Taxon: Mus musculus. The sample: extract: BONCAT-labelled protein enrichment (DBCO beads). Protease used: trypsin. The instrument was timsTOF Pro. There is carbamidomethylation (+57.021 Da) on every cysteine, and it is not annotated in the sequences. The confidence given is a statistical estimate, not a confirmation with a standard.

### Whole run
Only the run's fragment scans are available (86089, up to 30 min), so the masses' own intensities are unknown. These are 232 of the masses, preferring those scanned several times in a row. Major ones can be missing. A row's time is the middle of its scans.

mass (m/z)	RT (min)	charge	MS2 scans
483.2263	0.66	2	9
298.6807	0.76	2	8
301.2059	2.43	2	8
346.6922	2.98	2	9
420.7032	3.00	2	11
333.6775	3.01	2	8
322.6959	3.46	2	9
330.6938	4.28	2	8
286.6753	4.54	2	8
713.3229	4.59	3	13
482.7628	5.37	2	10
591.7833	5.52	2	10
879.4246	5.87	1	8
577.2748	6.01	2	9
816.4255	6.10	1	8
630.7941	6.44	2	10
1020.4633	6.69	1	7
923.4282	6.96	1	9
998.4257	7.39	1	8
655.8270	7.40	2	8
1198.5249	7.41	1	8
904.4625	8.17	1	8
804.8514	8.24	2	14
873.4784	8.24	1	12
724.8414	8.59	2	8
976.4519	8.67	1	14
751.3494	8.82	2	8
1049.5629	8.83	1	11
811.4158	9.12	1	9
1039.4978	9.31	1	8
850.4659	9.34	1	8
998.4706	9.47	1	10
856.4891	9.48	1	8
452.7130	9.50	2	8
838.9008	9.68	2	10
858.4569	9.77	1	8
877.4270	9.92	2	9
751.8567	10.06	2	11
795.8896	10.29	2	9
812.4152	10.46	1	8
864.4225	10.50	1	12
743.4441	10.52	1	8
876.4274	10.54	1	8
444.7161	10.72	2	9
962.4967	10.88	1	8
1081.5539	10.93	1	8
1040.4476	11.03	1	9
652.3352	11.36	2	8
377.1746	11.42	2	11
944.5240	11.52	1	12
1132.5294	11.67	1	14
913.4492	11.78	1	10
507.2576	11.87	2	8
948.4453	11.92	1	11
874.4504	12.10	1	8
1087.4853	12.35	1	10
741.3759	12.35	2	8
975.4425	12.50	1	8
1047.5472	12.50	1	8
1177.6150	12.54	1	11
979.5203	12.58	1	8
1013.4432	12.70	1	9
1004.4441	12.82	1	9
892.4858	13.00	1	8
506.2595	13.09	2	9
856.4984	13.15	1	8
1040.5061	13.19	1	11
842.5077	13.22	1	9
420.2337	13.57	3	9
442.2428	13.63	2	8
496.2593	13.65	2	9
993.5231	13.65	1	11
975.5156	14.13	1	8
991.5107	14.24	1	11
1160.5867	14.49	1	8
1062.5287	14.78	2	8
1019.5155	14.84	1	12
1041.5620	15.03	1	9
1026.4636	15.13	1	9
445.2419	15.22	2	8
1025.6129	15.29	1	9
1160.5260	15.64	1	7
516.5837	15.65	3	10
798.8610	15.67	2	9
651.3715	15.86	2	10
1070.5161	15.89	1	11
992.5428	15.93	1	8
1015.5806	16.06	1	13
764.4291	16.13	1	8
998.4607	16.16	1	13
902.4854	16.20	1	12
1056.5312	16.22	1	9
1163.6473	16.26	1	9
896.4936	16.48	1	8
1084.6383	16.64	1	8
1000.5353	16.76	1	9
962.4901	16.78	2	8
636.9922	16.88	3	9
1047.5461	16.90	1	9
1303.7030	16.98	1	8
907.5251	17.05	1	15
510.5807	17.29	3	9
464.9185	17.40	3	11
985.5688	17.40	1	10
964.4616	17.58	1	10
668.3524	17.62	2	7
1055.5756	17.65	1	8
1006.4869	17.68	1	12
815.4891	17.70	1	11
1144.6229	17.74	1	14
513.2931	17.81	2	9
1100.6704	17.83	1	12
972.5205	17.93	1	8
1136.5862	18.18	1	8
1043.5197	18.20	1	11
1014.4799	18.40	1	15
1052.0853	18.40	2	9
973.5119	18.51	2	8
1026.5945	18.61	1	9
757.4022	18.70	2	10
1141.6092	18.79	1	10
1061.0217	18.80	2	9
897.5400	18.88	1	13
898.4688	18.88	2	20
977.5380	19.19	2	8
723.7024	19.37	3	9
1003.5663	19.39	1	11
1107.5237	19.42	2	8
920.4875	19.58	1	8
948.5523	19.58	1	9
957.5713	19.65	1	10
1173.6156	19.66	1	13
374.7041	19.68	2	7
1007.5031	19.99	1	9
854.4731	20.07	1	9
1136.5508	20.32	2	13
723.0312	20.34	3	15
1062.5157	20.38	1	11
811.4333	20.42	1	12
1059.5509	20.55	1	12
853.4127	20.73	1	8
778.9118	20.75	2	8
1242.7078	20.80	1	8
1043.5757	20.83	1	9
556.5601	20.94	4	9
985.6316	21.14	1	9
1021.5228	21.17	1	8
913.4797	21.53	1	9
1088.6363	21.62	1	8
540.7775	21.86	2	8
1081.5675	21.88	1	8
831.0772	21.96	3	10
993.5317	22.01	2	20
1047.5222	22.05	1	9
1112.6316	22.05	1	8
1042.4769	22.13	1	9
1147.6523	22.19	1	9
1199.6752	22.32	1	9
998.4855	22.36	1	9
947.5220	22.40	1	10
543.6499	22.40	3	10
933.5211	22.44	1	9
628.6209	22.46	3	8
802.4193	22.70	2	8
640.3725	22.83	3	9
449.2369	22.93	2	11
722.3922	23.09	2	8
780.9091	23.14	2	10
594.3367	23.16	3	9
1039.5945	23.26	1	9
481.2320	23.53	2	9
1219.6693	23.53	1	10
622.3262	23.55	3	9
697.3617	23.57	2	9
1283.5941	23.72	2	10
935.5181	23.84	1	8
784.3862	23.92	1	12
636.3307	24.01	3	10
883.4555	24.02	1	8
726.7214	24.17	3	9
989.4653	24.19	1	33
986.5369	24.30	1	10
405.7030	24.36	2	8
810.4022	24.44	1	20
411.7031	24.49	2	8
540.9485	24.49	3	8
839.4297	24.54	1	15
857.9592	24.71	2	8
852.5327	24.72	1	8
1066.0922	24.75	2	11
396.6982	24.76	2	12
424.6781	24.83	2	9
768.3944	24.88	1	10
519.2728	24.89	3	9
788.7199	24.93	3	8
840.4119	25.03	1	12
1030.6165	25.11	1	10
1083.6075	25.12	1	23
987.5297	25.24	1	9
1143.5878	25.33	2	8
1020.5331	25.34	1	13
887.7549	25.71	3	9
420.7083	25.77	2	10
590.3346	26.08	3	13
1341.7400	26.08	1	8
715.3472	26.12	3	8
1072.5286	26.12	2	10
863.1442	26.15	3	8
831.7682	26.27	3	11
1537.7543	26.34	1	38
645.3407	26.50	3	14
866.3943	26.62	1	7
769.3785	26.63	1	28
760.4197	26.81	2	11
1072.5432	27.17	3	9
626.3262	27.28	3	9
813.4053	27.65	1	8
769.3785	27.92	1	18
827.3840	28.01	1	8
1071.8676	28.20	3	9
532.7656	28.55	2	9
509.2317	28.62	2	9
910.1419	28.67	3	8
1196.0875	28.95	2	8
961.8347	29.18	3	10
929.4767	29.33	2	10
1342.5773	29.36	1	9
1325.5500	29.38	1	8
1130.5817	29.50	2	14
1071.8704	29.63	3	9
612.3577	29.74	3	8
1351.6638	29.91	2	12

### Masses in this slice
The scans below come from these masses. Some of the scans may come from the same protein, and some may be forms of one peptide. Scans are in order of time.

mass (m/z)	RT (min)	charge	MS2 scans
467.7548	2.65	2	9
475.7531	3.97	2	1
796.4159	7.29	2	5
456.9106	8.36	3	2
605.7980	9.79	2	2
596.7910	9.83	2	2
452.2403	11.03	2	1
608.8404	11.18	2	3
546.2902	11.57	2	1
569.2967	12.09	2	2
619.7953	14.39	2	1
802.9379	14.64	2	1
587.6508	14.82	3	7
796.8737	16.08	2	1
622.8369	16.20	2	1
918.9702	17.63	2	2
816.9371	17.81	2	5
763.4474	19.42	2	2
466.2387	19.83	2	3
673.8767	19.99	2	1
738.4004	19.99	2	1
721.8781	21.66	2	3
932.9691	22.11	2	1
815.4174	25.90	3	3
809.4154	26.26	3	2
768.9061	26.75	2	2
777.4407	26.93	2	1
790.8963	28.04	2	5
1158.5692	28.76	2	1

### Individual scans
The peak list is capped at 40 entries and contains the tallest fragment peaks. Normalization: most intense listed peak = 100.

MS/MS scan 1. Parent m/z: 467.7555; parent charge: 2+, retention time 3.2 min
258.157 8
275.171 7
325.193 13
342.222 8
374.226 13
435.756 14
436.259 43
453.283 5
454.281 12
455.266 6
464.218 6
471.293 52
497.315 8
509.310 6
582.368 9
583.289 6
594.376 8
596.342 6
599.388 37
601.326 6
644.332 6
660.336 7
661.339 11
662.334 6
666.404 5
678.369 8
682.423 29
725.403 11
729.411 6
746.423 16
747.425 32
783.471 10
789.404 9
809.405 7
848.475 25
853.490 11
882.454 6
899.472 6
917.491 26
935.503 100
Likeliest peptide: STM[+15.9949]KPVQK
Match confidence: 99%
Peaks accounted for: y2 (275.17) | y4 (471.29) | y5 (599.39) | y6 (746.42) | b4 (464.22) | b6 (660.34) | y4-H2O (453.28) | y6-CH4SO (682.42) | y7-CH4SO (783.47) | b6-CH4SO (596.34) | prec-CH4SO^2 (435.76)

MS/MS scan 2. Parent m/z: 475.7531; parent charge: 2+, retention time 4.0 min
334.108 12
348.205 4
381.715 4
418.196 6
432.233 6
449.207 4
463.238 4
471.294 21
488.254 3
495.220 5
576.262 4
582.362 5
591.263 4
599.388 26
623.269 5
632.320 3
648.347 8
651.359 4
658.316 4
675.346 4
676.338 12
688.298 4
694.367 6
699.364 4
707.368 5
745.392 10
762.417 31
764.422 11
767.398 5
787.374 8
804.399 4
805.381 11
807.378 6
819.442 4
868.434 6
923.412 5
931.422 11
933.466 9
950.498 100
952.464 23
Against scan 1, this peptide measures about 16.00 Da heavier. Shared peaks include scan 1's y4 and y5. Shifted by that mass: that scan's b6 to 676.34, y6 to 762.42.
Likeliest peptide: STM[+31.9898]KPVQK
Match confidence: 90%
Peaks accounted for: y4 (471.29) | y5 (599.39) | y6 (762.42) | y6^2 (381.72) | y7^2 (432.23) | b6 (676.34) | b7 (804.40) | y5-NH3 (582.36) | y6-NH3 (745.39) | b3-H2O (334.11) | b6-H2O (658.32) | b7-NH3 (787.37) | prec (950.50) | internal M[+31.9898]KPV (488.25)

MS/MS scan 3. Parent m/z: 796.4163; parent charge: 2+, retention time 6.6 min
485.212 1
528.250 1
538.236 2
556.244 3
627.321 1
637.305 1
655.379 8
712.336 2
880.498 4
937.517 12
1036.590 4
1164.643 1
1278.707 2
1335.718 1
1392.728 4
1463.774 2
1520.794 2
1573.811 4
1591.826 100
Likeliest peptide: AGAGGGGGAVGPQPSAKPR
Match confidence: 99%
Peaks accounted for: y6 (655.38) | y8 (880.50) | y9 (937.52) | y10 (1036.59) | y12 (1164.64) | y14 (1278.71) | y15 (1335.72) | y16 (1392.73) | y17 (1463.77) | y18 (1520.79) | b8 (485.21) | b9 (556.24) | b11 (712.34) | b9-H2O (538.24) | b10-H2O (637.31) | a9 (528.25) | prec (1591.83)

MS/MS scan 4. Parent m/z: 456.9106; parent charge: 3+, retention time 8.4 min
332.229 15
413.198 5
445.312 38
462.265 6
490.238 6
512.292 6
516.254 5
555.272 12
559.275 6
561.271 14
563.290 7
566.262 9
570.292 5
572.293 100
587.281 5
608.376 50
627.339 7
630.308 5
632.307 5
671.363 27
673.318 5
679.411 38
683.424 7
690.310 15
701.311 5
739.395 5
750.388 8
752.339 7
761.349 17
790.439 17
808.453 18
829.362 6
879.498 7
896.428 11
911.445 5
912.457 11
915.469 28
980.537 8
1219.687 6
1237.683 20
Likeliest peptide: MKETAEAYLGKK
Match confidence: 99%
Peaks accounted for: y3 (332.23) | y4 (445.31) | y5 (608.38) | y6 (679.41) | y7 (808.45) | y8 (879.50) | y9 (980.54) | y11 (1237.68) | b4 (490.24) | b5 (561.27) | b6 (690.31) | b7 (761.35) | y7-H2O (790.44) | y11-H2O (1219.69)

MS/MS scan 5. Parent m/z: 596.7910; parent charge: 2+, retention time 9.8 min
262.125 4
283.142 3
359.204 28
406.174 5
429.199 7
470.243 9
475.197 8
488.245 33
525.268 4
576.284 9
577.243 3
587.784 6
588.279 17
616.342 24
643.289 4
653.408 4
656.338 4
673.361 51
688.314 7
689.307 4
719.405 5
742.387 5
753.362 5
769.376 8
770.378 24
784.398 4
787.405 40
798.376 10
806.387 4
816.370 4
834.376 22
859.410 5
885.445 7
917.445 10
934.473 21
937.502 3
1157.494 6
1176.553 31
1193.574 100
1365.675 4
Likeliest peptide: [-18.0106]-EFFNGKEPSR
Match confidence: 70%
Not ruled out: other (prob. 30%)
Peaks accounted for: y3 (359.20) | y4 (488.25) | y5 (616.34) | y6 (673.36) | y7 (787.41) | y8 (934.47) | b3 (406.17) | b5 (577.24) | b7 (834.38) | y6-NH3 (656.34) | y7-NH3 (770.38) | y8-NH3 (917.45) | b6-NH3 (688.31) | b7-H2O (816.37) | a7 (806.39) | prec-H2O^2 (587.78) | prec-NH3^2 (588.28)

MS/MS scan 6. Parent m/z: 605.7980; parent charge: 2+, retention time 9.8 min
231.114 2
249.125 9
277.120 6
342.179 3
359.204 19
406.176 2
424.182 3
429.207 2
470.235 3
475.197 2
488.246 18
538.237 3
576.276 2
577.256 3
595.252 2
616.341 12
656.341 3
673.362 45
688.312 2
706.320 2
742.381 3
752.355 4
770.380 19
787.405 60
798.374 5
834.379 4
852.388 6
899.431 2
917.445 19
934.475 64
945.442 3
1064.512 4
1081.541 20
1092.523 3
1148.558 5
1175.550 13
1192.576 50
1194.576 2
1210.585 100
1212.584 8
Likeliest peptide: EFFNGKEPSR
Match confidence: 99%
Peaks accounted for: y3 (359.20) | y4 (488.25) | y5 (616.34) | y6 (673.36) | y7 (787.41) | y8 (934.48) | y9 (1081.54) | b2 (277.12) | b3 (424.18) | b5 (595.25) | b7 (852.39) | y3-NH3 (342.18) | y4-H2O (470.24) | y6-NH3 (656.34) | y7-NH3 (770.38) | y8-NH3 (917.45) | y9-NH3 (1064.51) | b3-H2O (406.18) | b6-NH3 (706.32) | b7-H2O (834.38) | a2 (249.13) | prec (1210.59) | internal NGKE (429.21)

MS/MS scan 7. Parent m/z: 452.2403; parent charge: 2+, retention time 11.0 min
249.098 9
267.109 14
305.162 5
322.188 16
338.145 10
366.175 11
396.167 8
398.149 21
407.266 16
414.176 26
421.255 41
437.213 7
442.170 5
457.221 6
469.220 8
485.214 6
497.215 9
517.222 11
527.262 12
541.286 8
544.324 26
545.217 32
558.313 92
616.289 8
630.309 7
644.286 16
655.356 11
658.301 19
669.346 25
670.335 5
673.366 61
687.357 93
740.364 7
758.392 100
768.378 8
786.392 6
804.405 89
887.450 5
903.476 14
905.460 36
Likeliest peptide: VMEHFIK
Match confidence: 99%
Peaks accounted for: y3 (407.27) | y4 (544.32) | y5 (673.37) | y6 (804.41) | b4 (497.22) | b5 (644.29) | y5-H2O (655.36) | y6-H2O (786.39) | a4 (469.22) | a5 (616.29) | prec (903.48) | internal EHF-H2O (396.17) | internal MEH (398.15) | internal EHF (414.18) | internal EHFI (527.26) | internal MEHF (545.22)
Further peaks fit a co-eluting peptide: FAEHVFR, 2+, precursor 453.23. Ions: y2 (322.19) | y3 (421.26) | b4 (485.21) | y4 (558.31) | y5 (687.36) | y6 (758.39)

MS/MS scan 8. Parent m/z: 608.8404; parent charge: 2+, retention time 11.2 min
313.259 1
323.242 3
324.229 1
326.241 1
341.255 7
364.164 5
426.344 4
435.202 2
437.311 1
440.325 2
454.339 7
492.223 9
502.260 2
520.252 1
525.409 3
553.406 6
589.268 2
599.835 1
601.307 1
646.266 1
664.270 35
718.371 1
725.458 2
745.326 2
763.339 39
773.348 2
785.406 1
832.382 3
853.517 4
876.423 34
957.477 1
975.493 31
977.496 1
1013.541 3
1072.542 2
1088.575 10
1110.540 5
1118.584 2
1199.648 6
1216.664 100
Likeliest peptide: KLVIVGDGACGK
Match confidence: 99%
Peaks accounted for: y3 (364.16) | y4 (435.20) | y5 (492.22) | y7 (664.27) | y8 (763.34) | y9 (876.42) | y10 (975.49) | y11 (1088.58) | b3 (341.26) | b4 (454.34) | b5 (553.41) | b7 (725.46) | b9 (853.52) | b10 (1013.54) | y7-H2O (646.27) | y8-H2O (745.33) | y10-H2O (957.48) | b3-H2O (323.24) | b3-NH3 (324.23) | b4-NH3 (437.31) | a3 (313.26) | a4 (426.34) | a5 (525.41) | prec-H2O^2 (599.84) | prec (1216.66) | internal LVI (326.24)

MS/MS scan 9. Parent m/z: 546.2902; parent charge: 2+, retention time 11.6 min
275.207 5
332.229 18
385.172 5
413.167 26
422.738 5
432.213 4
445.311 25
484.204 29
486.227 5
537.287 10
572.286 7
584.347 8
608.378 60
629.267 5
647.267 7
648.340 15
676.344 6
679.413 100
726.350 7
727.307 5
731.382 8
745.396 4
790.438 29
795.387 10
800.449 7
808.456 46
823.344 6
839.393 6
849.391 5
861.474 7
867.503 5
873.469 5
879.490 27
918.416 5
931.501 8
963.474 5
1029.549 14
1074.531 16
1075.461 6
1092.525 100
Relative to scan 4, the neutral mass is about 277.14 Da lighter. The peaks in common include that scan's y3, y4, y5, y6, y7 and y8. Moved by the same mass: that scan's b6 to 413.17 (b4 here), b7 to 484.20 (b5 here).
Likeliest peptide: [-18.0106]-ETAEAYLGKK
Match confidence: 75%
Not ruled out: other (prob. 25%)
Peaks accounted for: y2 (275.21) | y3 (332.23) | y4 (445.31) | y5 (608.38) | y6 (679.41) | y7 (808.46) | y8 (879.49) | b4 (413.17) | b5 (484.20) | b6 (647.27) | y7-H2O (790.44) | a4 (385.17) | prec-H2O^2 (537.29)

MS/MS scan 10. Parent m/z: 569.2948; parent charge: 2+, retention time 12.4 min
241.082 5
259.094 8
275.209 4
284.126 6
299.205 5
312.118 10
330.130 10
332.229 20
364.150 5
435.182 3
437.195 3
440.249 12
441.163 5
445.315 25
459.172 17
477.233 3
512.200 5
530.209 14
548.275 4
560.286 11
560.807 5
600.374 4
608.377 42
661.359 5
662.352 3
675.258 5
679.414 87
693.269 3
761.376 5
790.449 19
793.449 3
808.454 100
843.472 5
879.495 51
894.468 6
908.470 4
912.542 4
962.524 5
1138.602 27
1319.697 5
Compared with scan 4, this peptide measures about 231.13 Da lighter. The peaks in common include that scan's y3, y4, y5, y6, y7 and y8. Shifted by that mass: scan 4's b5 to 330.13 (b3 here), b6 to 459.17 (b4 here), b7 to 530.21 (b5 here).
Likeliest peptide: [+27.9949]-ETAEAYLGKK
Match confidence: 85%
Not ruled out: other (prob. 15%)
Peaks accounted for: y2 (275.21) | y3 (332.23) | y4 (445.32) | y5 (608.38) | y6 (679.41) | y7 (808.45) | y8 (879.50) | y8^2 (440.25) | b2 (259.09) | b3 (330.13) | b4 (459.17) | b5 (530.21) | b6 (693.27) | y7-H2O (790.45) | y9-H2O (962.52) | b2-H2O (241.08) | b3-H2O (312.12) | b4-H2O (441.16) | b5-H2O (512.20) | b6-H2O (675.26) | prec-H2O^2 (560.29) | internal EAY (364.15) | internal EAYL (477.23)

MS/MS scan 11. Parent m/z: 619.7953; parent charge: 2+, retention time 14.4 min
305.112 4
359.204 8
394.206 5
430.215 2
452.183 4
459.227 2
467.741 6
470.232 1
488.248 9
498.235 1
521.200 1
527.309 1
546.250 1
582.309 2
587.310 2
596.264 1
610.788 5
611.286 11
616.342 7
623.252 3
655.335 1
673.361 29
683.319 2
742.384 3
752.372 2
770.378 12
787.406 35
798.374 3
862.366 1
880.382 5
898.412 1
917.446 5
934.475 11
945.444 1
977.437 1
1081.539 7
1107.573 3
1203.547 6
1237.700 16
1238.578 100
Compared with scan 6, this peptide measures about 27.99 Da heavier. Shared peaks include scan 6's y3, y4, y5, y6, y7, y8 and y9. Moved by the same mass: that scan's b2 to 305.11, b3 to 452.18, b5 to 623.25, b7 to 880.38.
Likeliest peptide: [+27.9949]-EFFNGKEPSR
Match confidence: 85%
Not ruled out: other (prob. 15%)
Peaks accounted for: y3 (359.20) | y4 (488.25) | y5 (616.34) | y6 (673.36) | y7 (787.41) | y7^2 (394.21) | y8 (934.48) | y8^2 (467.74) | y9 (1081.54) | b2 (305.11) | b3 (452.18) | b5 (623.25) | b7 (880.38) | b8 (977.44) | y4-H2O (470.23) | y7-NH3 (770.38) | y8-NH3 (917.45) | y8-NH3^2 (459.23) | b7-H2O (862.37) | prec-H2O^2 (610.79) | prec-NH3^2 (611.29) | prec (1238.58)

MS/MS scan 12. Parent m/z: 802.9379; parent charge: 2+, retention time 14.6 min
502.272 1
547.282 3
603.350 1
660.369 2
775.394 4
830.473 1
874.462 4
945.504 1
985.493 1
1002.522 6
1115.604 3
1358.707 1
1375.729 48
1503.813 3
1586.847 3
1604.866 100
Likeliest peptide: TKPYIQVDIGGGQTK
Match confidence: 99%
Peaks accounted for: y6 (547.28) | y7 (660.37) | y8 (775.39) | y9 (874.46) | y10 (1002.52) | y13 (1375.73) | y14 (1503.81) | b5 (603.35) | b7 (830.47) | b8 (945.50) | b10 (1115.60) | y10-NH3 (985.49) | y13-NH3 (1358.71) | prec (1604.87)

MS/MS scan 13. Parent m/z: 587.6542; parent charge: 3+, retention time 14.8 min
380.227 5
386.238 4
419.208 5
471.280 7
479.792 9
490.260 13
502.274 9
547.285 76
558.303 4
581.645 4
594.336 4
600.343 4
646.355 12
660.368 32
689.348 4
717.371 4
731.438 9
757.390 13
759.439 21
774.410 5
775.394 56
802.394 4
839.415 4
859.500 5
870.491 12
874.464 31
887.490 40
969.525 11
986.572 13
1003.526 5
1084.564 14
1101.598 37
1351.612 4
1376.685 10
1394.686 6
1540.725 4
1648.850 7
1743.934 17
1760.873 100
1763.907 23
Against scan 12, this peptide measures about 156.08 Da heavier. The peaks in common include that scan's y6, y7, y8 and y9. Moved by the same mass: scan 12's b5 to 759.44 (b6 here), b7 to 986.57 (b8 here), b8 to 1101.60 (b9 here).
Likeliest peptide: [+27.9949]-KTKPYIQVDIGGGQTK
Match confidence: 65%
Not ruled out: KTK[+27.9949]PYIQVDIGGGQTK (prob. 15%); K[+27.9949]TKPYIQVDIGGGQTK (prob. 5%); KT[+27.9949]KPYIQVDIGGGQTK (prob. 5%)
Positional isomers that this scan does not fully resolve.
Peaks accounted for (first sequence): y5 (490.26) | y6 (547.29) | y7 (660.37) | y8 (775.39) | y9 (874.46) | y11^2 (558.30) | b3 (386.24) | b5 (646.36) | b6 (759.44) | b6^2 (380.23) | b7 (887.49) | b8 (986.57) | b9 (1101.60) | b14^2 (757.39) | b8-NH3 (969.53) | b9-NH3 (1084.56) | a7 (859.50) | prec-H2O^3 (581.65)

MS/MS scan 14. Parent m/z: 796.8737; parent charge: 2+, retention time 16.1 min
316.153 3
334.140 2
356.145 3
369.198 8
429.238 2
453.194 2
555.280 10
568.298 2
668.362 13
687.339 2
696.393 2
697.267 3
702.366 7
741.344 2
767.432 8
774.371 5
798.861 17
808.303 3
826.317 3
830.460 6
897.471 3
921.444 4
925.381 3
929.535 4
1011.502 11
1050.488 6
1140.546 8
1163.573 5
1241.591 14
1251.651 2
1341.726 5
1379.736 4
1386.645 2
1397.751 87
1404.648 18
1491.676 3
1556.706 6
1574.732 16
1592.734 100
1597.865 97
Likeliest peptide: TSYTEDEVLWGHR
Match confidence: 99%
Peaks accounted for: y3 (369.20) | y4 (555.28) | y5 (668.36) | y6 (767.43) | y8 (1011.50) | y9 (1140.55) | y10 (1241.59) | y11 (1404.65) | y12 (1491.68) | b4 (453.19) | b6 (697.27) | b7 (826.32) | b8 (925.38) | y11-H2O (1386.65) | b3-H2O (334.14) | b7-H2O (808.30) | prec (1592.73)

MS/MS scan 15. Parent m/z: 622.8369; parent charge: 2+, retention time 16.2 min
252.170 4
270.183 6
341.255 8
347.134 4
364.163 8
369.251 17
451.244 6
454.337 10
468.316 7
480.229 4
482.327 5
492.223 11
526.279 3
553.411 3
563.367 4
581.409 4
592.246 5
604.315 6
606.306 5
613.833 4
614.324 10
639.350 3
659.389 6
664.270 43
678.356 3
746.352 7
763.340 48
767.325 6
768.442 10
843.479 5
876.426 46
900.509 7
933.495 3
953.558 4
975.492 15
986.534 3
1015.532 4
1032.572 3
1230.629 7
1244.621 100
Relative to scan 8, the neutral mass is about 27.99 Da heavier. The peaks in common include that scan's y3, y5, y7, y8, y9 and y10. Moved by the same mass: that scan's b3 to 369.25, b4 to 482.33, b5 to 581.41.
Likeliest peptide: [+27.9949]-KLVIVGDGACGK
Match confidence: 65%
Not ruled out: K[+27.9949]LVIVGDGACGK (prob. 25%); other (prob. 10%)
Positional isomers that this scan does not fully resolve.
Peaks accounted for (first sequence): y3 (364.16) | y5 (492.22) | y7 (664.27) | y8 (763.34) | y9 (876.43) | y10 (975.49) | b2 (270.18) | b3 (369.25) | b4 (482.33) | b5 (581.41) | y3-NH3 (347.13) | b2-H2O (252.17) | a3 (341.26) | a4 (454.34) | a5 (553.41) | prec-H2O^2 (613.83) | prec-NH3^2 (614.32)

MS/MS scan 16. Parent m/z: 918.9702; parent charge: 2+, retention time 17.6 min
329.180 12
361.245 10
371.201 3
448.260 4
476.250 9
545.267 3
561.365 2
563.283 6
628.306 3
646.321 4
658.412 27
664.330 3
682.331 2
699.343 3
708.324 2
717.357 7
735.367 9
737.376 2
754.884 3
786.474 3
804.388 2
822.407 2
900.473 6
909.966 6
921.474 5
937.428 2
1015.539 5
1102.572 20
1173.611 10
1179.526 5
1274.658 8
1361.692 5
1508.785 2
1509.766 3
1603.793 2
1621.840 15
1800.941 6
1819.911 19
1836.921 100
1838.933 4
Likeliest peptide: SQIFSTASDNQPTVTIK
Match confidence: 99%
Peaks accounted for: y3 (361.25) | y5 (561.37) | y6 (658.41) | y7 (786.47) | y9 (1015.54) | y10 (1102.57) | y11 (1173.61) | y12 (1274.66) | y13 (1361.69) | y14^2 (754.88) | y15 (1621.84) | b3 (329.18) | b4 (476.25) | b5 (563.28) | b6 (664.33) | b7 (735.37) | b8 (822.41) | b9 (937.43) | b11 (1179.53) | b5-H2O (545.27) | b6-H2O (646.32) | b7-H2O (717.36) | b8-H2O (804.39) | prec-H2O^2 (909.97)

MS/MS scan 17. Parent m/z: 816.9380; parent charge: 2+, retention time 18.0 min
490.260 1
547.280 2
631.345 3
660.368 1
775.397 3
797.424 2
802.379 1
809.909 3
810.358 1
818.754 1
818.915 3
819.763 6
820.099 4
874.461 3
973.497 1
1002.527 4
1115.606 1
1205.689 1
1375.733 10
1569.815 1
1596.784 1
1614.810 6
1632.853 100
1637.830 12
Against scan 12, the neutral mass is about 28.00 Da heavier. The peaks in common include that scan's y6, y7, y8, y9, y10 and y13. Shifted by that mass: scan 12's b5 to 631.35, b8 to 973.50.
Likeliest peptide: [+27.9949]-TKPYIQVDIGGGQTK
Match confidence: 85%
Not ruled out: other (prob. 15%)
Peaks accounted for: y5 (490.26) | y6 (547.28) | y7 (660.37) | y8 (775.40) | y9 (874.46) | y10 (1002.53) | y11 (1115.61) | y13 (1375.73) | b5 (631.35) | b8 (973.50) | prec (1632.85)

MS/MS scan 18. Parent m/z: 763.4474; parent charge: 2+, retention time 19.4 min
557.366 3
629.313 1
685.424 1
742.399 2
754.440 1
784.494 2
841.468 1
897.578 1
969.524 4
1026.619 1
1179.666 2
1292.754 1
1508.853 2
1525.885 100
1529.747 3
Likeliest peptide: KELEEIVQPIISK
Match confidence: 99%
Peaks accounted for: y5 (557.37) | y6 (685.42) | y7 (784.49) | y8 (897.58) | y9 (1026.62) | b5 (629.31) | b6 (742.40) | b7 (841.47) | b8 (969.52) | b10 (1179.67) | b11 (1292.75) | prec-H2O^2 (754.44) | prec (1525.89)

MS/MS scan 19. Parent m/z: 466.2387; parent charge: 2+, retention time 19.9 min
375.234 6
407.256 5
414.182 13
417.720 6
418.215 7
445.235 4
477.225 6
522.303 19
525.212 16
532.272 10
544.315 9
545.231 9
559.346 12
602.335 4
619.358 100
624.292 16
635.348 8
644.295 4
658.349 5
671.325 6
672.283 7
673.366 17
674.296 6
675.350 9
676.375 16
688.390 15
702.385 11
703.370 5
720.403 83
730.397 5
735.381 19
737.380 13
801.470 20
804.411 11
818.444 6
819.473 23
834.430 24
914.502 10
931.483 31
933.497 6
Likeliest peptide: [+27.9949]-VMEHFIK
Match confidence: 35%
Not ruled out: other (prob. 65%)
Peaks accounted for: y4 (544.32) | y5 (673.37) | y6 (804.41) | b4 (525.21) | b5 (672.28)

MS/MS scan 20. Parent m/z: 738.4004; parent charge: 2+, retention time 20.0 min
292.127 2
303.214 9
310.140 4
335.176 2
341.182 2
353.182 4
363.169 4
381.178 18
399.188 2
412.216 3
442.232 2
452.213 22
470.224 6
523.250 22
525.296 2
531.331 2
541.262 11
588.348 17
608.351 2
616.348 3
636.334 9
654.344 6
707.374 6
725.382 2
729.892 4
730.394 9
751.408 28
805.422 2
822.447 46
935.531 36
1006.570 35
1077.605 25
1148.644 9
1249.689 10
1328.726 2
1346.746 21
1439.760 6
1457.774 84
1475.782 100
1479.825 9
Likeliest peptide: EPTAAAIAYGLDKR
Match confidence: 99%
Peaks accounted for: y2 (303.21) | y5 (588.35) | y6 (751.41) | y7 (822.45) | y8 (935.53) | y9 (1006.57) | y10 (1077.61) | y11 (1148.64) | y12 (1249.69) | y13 (1346.75) | b4 (399.19) | b5 (470.22) | b6 (541.26) | b7 (654.34) | b8 (725.38) | y7-NH3 (805.42) | y12-H2O^2 (616.35) | y13-H2O (1328.73) | b3-H2O (310.14) | b4-H2O (381.18) | b5-H2O (452.21) | b6-H2O (523.25) | b7-H2O (636.33) | b8-H2O (707.37) | a5 (442.23) | prec (1475.78) | internal AYG (292.13) | internal PTAA (341.18) | internal PTAAA (412.22)

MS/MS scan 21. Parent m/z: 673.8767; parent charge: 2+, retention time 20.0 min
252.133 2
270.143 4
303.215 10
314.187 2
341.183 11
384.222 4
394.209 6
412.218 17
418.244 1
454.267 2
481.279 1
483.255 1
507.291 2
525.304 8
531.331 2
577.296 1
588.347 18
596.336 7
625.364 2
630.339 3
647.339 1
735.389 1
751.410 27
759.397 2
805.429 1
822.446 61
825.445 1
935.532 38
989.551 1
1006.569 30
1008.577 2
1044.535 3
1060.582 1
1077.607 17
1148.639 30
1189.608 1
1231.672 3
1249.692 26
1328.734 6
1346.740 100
Relative to scan 20, the neutral mass is about 129.05 Da lighter. Recurring here: scan 20's y5, y6, y7, y8, y9, y10, y11 and y12. Shifted by that mass: that scan's b4 to 270.14 (b3 here), b5 to 341.18 (b4 here), b6 to 412.22 (b5 here), b7 to 525.30 (b6 here), b8 to 596.34 (b7 here).
Likeliest peptide: PTAAAIAYGLDKR
Match confidence: 99%
Peaks accounted for: y2 (303.22) | y3 (418.24) | y4 (531.33) | y5 (588.35) | y6 (751.41) | y7 (822.45) | y8 (935.53) | y9 (1006.57) | y10 (1077.61) | y11 (1148.64) | y12 (1249.69) | b3 (270.14) | b4 (341.18) | b5 (412.22) | b6 (525.30) | b7 (596.34) | b8 (759.40) | b11 (1044.54) | y7-NH3 (805.43) | y9-NH3 (989.55) | y10-NH3 (1060.58) | y12-H2O (1231.67) | b3-H2O (252.13) | b5-H2O (394.21) | b6-H2O (507.29) | a5 (384.22) | prec (1346.74)

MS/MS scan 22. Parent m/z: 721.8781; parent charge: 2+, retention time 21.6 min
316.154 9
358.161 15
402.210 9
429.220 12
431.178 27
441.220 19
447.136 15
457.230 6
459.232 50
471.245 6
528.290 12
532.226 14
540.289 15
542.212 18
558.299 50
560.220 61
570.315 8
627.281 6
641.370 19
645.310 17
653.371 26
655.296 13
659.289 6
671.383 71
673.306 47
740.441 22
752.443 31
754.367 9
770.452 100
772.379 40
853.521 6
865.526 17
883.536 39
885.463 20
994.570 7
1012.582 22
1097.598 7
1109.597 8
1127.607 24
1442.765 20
Likeliest peptide: SDIDEIVLVGGST[-18.0106]R
Match confidence: 50%
Not ruled out: SDIDEIVLVGGS[-18.0106]TR (prob. 35%)
Positional isomers that this scan does not fully resolve.
Peaks accounted for (first sequence): y4 (402.21) | y5 (459.23) | y6 (558.30) | y7 (671.38) | y8 (770.45) | y9 (883.54) | y10 (1012.58) | y11 (1127.61) | b3 (316.15) | b4 (431.18) | b5 (560.22) | b6 (673.31) | b7 (772.38) | b8 (885.46) | y5-H2O (441.22) | y6-H2O (540.29) | y7-H2O (653.37) | y8-H2O (752.44) | y9-H2O (865.53) | y10-H2O (994.57) | y11-H2O (1109.60) | b5-H2O (542.21) | b6-H2O (655.30) | b7-H2O (754.37) | a5 (532.23) | a6 (645.31) | internal IDE (358.16) | internal DEIV (457.23) | internal IDEI (471.25)

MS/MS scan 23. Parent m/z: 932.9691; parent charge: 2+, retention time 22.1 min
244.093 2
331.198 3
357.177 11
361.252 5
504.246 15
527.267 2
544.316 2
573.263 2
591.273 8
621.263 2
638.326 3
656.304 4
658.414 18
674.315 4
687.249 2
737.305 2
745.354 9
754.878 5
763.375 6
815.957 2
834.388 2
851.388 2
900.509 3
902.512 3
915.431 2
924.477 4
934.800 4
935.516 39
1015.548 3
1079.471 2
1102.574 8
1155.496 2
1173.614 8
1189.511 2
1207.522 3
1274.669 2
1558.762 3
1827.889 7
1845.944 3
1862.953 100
Relative to scan 16, this peptide measures about 28.00 Da heavier. Shared peaks include that scan's y6, y9, y10, y11, y12 and y14^2. Moved by the same mass: that scan's b3 to 357.18, b4 to 504.25, b5 to 591.27, b7 to 763.38, b11 to 1207.52.
Likeliest peptide: [+27.9949]-SQIFSTASDNQPTVTIK
Match confidence: 85%
Not ruled out: other (prob. 15%)
Peaks accounted for: y6 (658.41) | y8 (900.51) | y9 (1015.55) | y10 (1102.57) | y11 (1173.61) | y12 (1274.67) | y14^2 (754.88) | b2 (244.09) | b3 (357.18) | b4 (504.25) | b5 (591.27) | b7 (763.38) | b10 (1079.47) | b11 (1207.52) | b5-H2O (573.26) | b6-H2O (674.32) | b7-H2O (745.35) | b11-H2O (1189.51)

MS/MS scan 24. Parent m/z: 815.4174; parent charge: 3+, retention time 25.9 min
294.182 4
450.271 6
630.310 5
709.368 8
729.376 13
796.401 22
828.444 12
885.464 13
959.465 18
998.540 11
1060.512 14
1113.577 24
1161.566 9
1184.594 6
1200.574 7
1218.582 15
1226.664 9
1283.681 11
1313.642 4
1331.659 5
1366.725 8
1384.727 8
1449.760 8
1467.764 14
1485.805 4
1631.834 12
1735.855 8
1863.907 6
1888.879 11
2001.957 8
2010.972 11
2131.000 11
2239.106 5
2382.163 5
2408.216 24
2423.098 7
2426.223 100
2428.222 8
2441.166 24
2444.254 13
Likeliest peptide: KEDVGTVVGIDLGTTYSCVGVFK
Match confidence: 99%
Peaks accounted for: y2 (294.18) | y4 (450.27) | y6 (709.37) | y7 (796.40) | y8 (959.47) | y9 (1060.51) | y10 (1161.57) | y11 (1218.58) | y12 (1331.66) | b6 (630.31) | b7 (729.38) | b8 (828.44) | b9 (885.46) | b10 (998.54) | b11 (1113.58) | b12 (1226.66) | b13 (1283.68) | b14 (1384.73) | b17 (1735.86) | y11-H2O (1200.57) | y12-H2O (1313.64) | b14-H2O (1366.73) | b15-H2O (1467.76)

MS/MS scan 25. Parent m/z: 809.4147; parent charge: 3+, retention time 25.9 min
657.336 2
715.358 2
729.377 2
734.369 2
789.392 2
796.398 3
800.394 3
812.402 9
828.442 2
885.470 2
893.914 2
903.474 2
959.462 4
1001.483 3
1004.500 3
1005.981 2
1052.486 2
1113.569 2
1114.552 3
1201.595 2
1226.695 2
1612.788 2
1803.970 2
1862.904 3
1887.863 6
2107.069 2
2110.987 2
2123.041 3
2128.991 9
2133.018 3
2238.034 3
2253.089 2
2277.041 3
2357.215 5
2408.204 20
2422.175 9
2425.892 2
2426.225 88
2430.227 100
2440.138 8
Likeliest peptide: KEDVGTVVGIDLGT[-18.0106]TYSCVGVFK
Match confidence: 20%
Not ruled out: KEDVGTVVGIDLGTT[-18.0106]YSCVGVFK (prob. 20%); other (prob. 60%)
Positional isomers that this scan does not fully resolve.
Peaks accounted for (first sequence): y7 (796.40) | y8 (959.46) | y12^2 (657.34) | b7 (729.38) | b8 (828.44) | b9 (885.47) | b11 (1113.57) | b21 (2133.02) | prec (2426.23)

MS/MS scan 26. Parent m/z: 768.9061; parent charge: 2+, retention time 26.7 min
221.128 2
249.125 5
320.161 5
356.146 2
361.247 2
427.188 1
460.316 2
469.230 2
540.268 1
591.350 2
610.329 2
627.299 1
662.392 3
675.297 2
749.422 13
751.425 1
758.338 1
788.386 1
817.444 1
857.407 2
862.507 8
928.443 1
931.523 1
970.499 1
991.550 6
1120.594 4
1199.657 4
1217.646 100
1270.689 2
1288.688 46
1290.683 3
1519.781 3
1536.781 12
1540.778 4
Likeliest peptide: TFAPEEISAMVLTK
Match confidence: 99%
Peaks accounted for: y3 (361.25) | y4 (460.32) | y5 (591.35) | y6 (662.39) | y7 (749.42) | y8 (862.51) | y9 (991.55) | y10 (1120.59) | y11 (1217.65) | y12 (1288.69) | b2 (249.13) | b3 (320.16) | b6 (675.30) | b7 (788.39) | y12-H2O (1270.69) | b8-H2O (857.41) | b9-H2O (928.44) | a2 (221.13) | internal PEE (356.15) | internal PEEI (469.23) | internal PEEISA (627.30)

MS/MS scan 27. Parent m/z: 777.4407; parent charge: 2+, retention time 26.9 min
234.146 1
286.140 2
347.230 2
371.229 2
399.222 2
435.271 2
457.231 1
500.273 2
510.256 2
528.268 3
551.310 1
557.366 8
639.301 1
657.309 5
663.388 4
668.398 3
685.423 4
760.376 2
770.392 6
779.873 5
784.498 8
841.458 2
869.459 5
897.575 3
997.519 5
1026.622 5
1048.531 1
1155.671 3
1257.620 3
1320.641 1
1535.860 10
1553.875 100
Compared with scan 18, this peptide measures about 27.99 Da heavier. The peaks in common include scan 18's y5, y6, y7, y8 and y9. Shifted by that mass: scan 18's b5 to 657.31, b6 to 770.39, b7 to 869.46, b8 to 997.52.
Likeliest peptide: [+27.9949]-KELEEIVQPIISK
Match confidence: 80%
Not ruled out: K[+27.9949]ELEEIVQPIISK (prob. 5%); other (prob. 15%)
Positional isomers that this scan does not fully resolve.
Peaks accounted for (first sequence): y2 (234.15) | y3 (347.23) | y5 (557.37) | y6 (685.42) | y7 (784.50) | y8 (897.58) | y9 (1026.62) | y10 (1155.67) | b2 (286.14) | b3 (399.22) | b4 (528.27) | b5 (657.31) | b6 (770.39) | b7 (869.46) | b8 (997.52) | y6-NH3 (668.40) | b4-H2O (510.26) | b5-H2O (639.30) | a3 (371.23) | a4 (500.27) | prec (1553.88)

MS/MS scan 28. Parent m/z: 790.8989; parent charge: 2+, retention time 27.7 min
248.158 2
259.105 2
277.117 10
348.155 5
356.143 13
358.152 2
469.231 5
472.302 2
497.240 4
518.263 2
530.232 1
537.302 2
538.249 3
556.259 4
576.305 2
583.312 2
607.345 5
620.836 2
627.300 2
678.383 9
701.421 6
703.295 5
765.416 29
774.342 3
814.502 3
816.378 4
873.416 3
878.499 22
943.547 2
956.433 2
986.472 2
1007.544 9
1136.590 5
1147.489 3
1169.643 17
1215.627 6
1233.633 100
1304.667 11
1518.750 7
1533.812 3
Likeliest peptide: [+27.9949]-TFAPEEISAM[+15.9949]VLTK
Match confidence: 80%
Not ruled out: T[+27.9949]FAPEEISAM[+15.9949]VLTK (prob. 5%); other (prob. 15%)
Positional isomers that this scan does not fully resolve.
Peaks accounted for (first sequence): y2 (248.16) | y5 (607.35) | y6 (678.38) | y7 (765.42) | y8 (878.50) | y9 (1007.54) | y10 (1136.59) | y11 (1233.63) | y12 (1304.67) | b2 (277.12) | b3 (348.16) | b6 (703.30) | b7 (816.38) | y7-CH4SO (701.42) | y8-CH4SO (814.50) | y9-CH4SO (943.55) | y11-CH4SO (1169.64) | y11-H2O (1215.63) | b2-H2O (259.11) | b9-H2O (956.43) | internal PEE (356.14) | internal PEEI (469.23) | internal PEEIS (556.26) | internal PEEISA (627.30)

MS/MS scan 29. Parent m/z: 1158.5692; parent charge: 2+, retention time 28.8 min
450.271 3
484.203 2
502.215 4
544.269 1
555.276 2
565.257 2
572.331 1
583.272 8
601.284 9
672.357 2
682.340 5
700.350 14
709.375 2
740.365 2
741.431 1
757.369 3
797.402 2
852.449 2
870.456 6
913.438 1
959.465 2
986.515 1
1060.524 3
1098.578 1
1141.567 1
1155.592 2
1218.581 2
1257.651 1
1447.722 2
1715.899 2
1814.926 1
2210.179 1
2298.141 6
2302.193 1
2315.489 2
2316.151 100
Relative to scan 24, this peptide measures about 128.11 Da lighter. The peaks in common include that scan's y4, y6, y8, y9 and y11. Moved by the same mass: scan 24's b6 to 502.22 (b5 here), b7 to 601.28 (b6 here), b8 to 700.35 (b7 here), b9 to 757.37 (b8 here), b12 to 1098.58 (b11 here).
Likeliest peptide: EDVGTVVGIDLGTTYSCVGVFK
Match confidence: 99%
Peaks accounted for: y4 (450.27) | y6 (709.38) | y8 (959.47) | y9 (1060.52) | y11 (1218.58) | y17 (1814.93) | b5 (502.22) | b6 (601.28) | b7 (700.35) | b8 (757.37) | b9 (870.46) | b11 (1098.58) | b12 (1155.59) | b5-H2O (484.20) | b6-H2O (583.27) | b7-H2O (682.34) | b9-H2O (852.45) | a7 (672.36) | prec (2316.15)

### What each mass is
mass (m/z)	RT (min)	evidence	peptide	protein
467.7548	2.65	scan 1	STM[+15.9949]KPVQK	Hspa5
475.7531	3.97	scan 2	STM[+31.9898]KPVQK	Hspa5
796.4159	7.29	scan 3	AGAGGGGGAVGPQPSAKPR	Cenpv
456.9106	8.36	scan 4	MKETAEAYLGKK	Hspa5
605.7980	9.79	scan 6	EFFNGKEPSR	Hspa5
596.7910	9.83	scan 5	[-18.0106]-EFFNGKEPSR (uncertain)	Hspa5, if the peptide is right
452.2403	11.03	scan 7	VMEHFIK	Hspa5
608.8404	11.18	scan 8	KLVIVGDGACGK	Rhoa (or a close relative)
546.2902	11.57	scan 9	[-18.0106]-ETAEAYLGKK (uncertain)	Hspa5, if the peptide is right
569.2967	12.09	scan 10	[+27.9949]-ETAEAYLGKK	Hspa5
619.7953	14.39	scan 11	[+27.9949]-EFFNGKEPSR	Hspa5
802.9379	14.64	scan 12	TKPYIQVDIGGGQTK	Hspa5
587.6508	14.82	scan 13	[+27.9949]-KTKPYIQVDIGGGQTK (site uncertain)	Hspa5
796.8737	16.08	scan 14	TSYTEDEVLWGHR	Kcnj3
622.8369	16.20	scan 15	[+27.9949]-KLVIVGDGACGK (site uncertain)	Rhoa (or a close relative)
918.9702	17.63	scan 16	SQIFSTASDNQPTVTIK	Hspa5
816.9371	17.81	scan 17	[+27.9949]-TKPYIQVDIGGGQTK	Hspa5
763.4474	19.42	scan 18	KELEEIVQPIISK	Hspa5
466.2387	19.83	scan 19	[+27.9949]-VMEHFIK (only a guess)	Hspa5, if the peptide is right
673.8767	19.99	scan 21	PTAAAIAYGLDKR	Hspa5
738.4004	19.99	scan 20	EPTAAAIAYGLDKR	Hspa5
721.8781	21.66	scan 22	SDIDEIVLVGGST[-18.0106]R (site uncertain)	Hspa5
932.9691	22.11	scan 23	[+27.9949]-SQIFSTASDNQPTVTIK	Hspa5
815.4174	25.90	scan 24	KEDVGTVVGIDLGTTYSCVGVFK	Hspa5
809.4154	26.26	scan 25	KEDVGTVVGIDLGT[-18.0106]TYSCVGVFK (only a guess)	Hspa5, if the peptide is right
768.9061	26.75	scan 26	TFAPEEISAMVLTK	Hspa5
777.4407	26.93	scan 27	[+27.9949]-KELEEIVQPIISK (site uncertain)	Hspa5
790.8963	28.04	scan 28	[+27.9949]-TFAPEEISAM[+15.9949]VLTK (site uncertain)	Hspa5
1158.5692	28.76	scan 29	EDVGTVVGIDLGTTYSCVGVFK	Hspa5

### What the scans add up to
- Scans 1, 2, 4, 6, 7, 10, 11, 12, 13, 16, 17, 18, 20, 21, 22, 23, 24, 26, 27, 28 and 29: 15 peptides of Endoplasmic reticulum chaperone BiP (Hspa5, P20029). These scans cover residues 25-47, 124-165, 202-215, 263-269, 338-345, 355-368, 378-387, 449-465 and 622-634 of its 655 residues. Scans 5, 9, 19 and 25 may belong here too.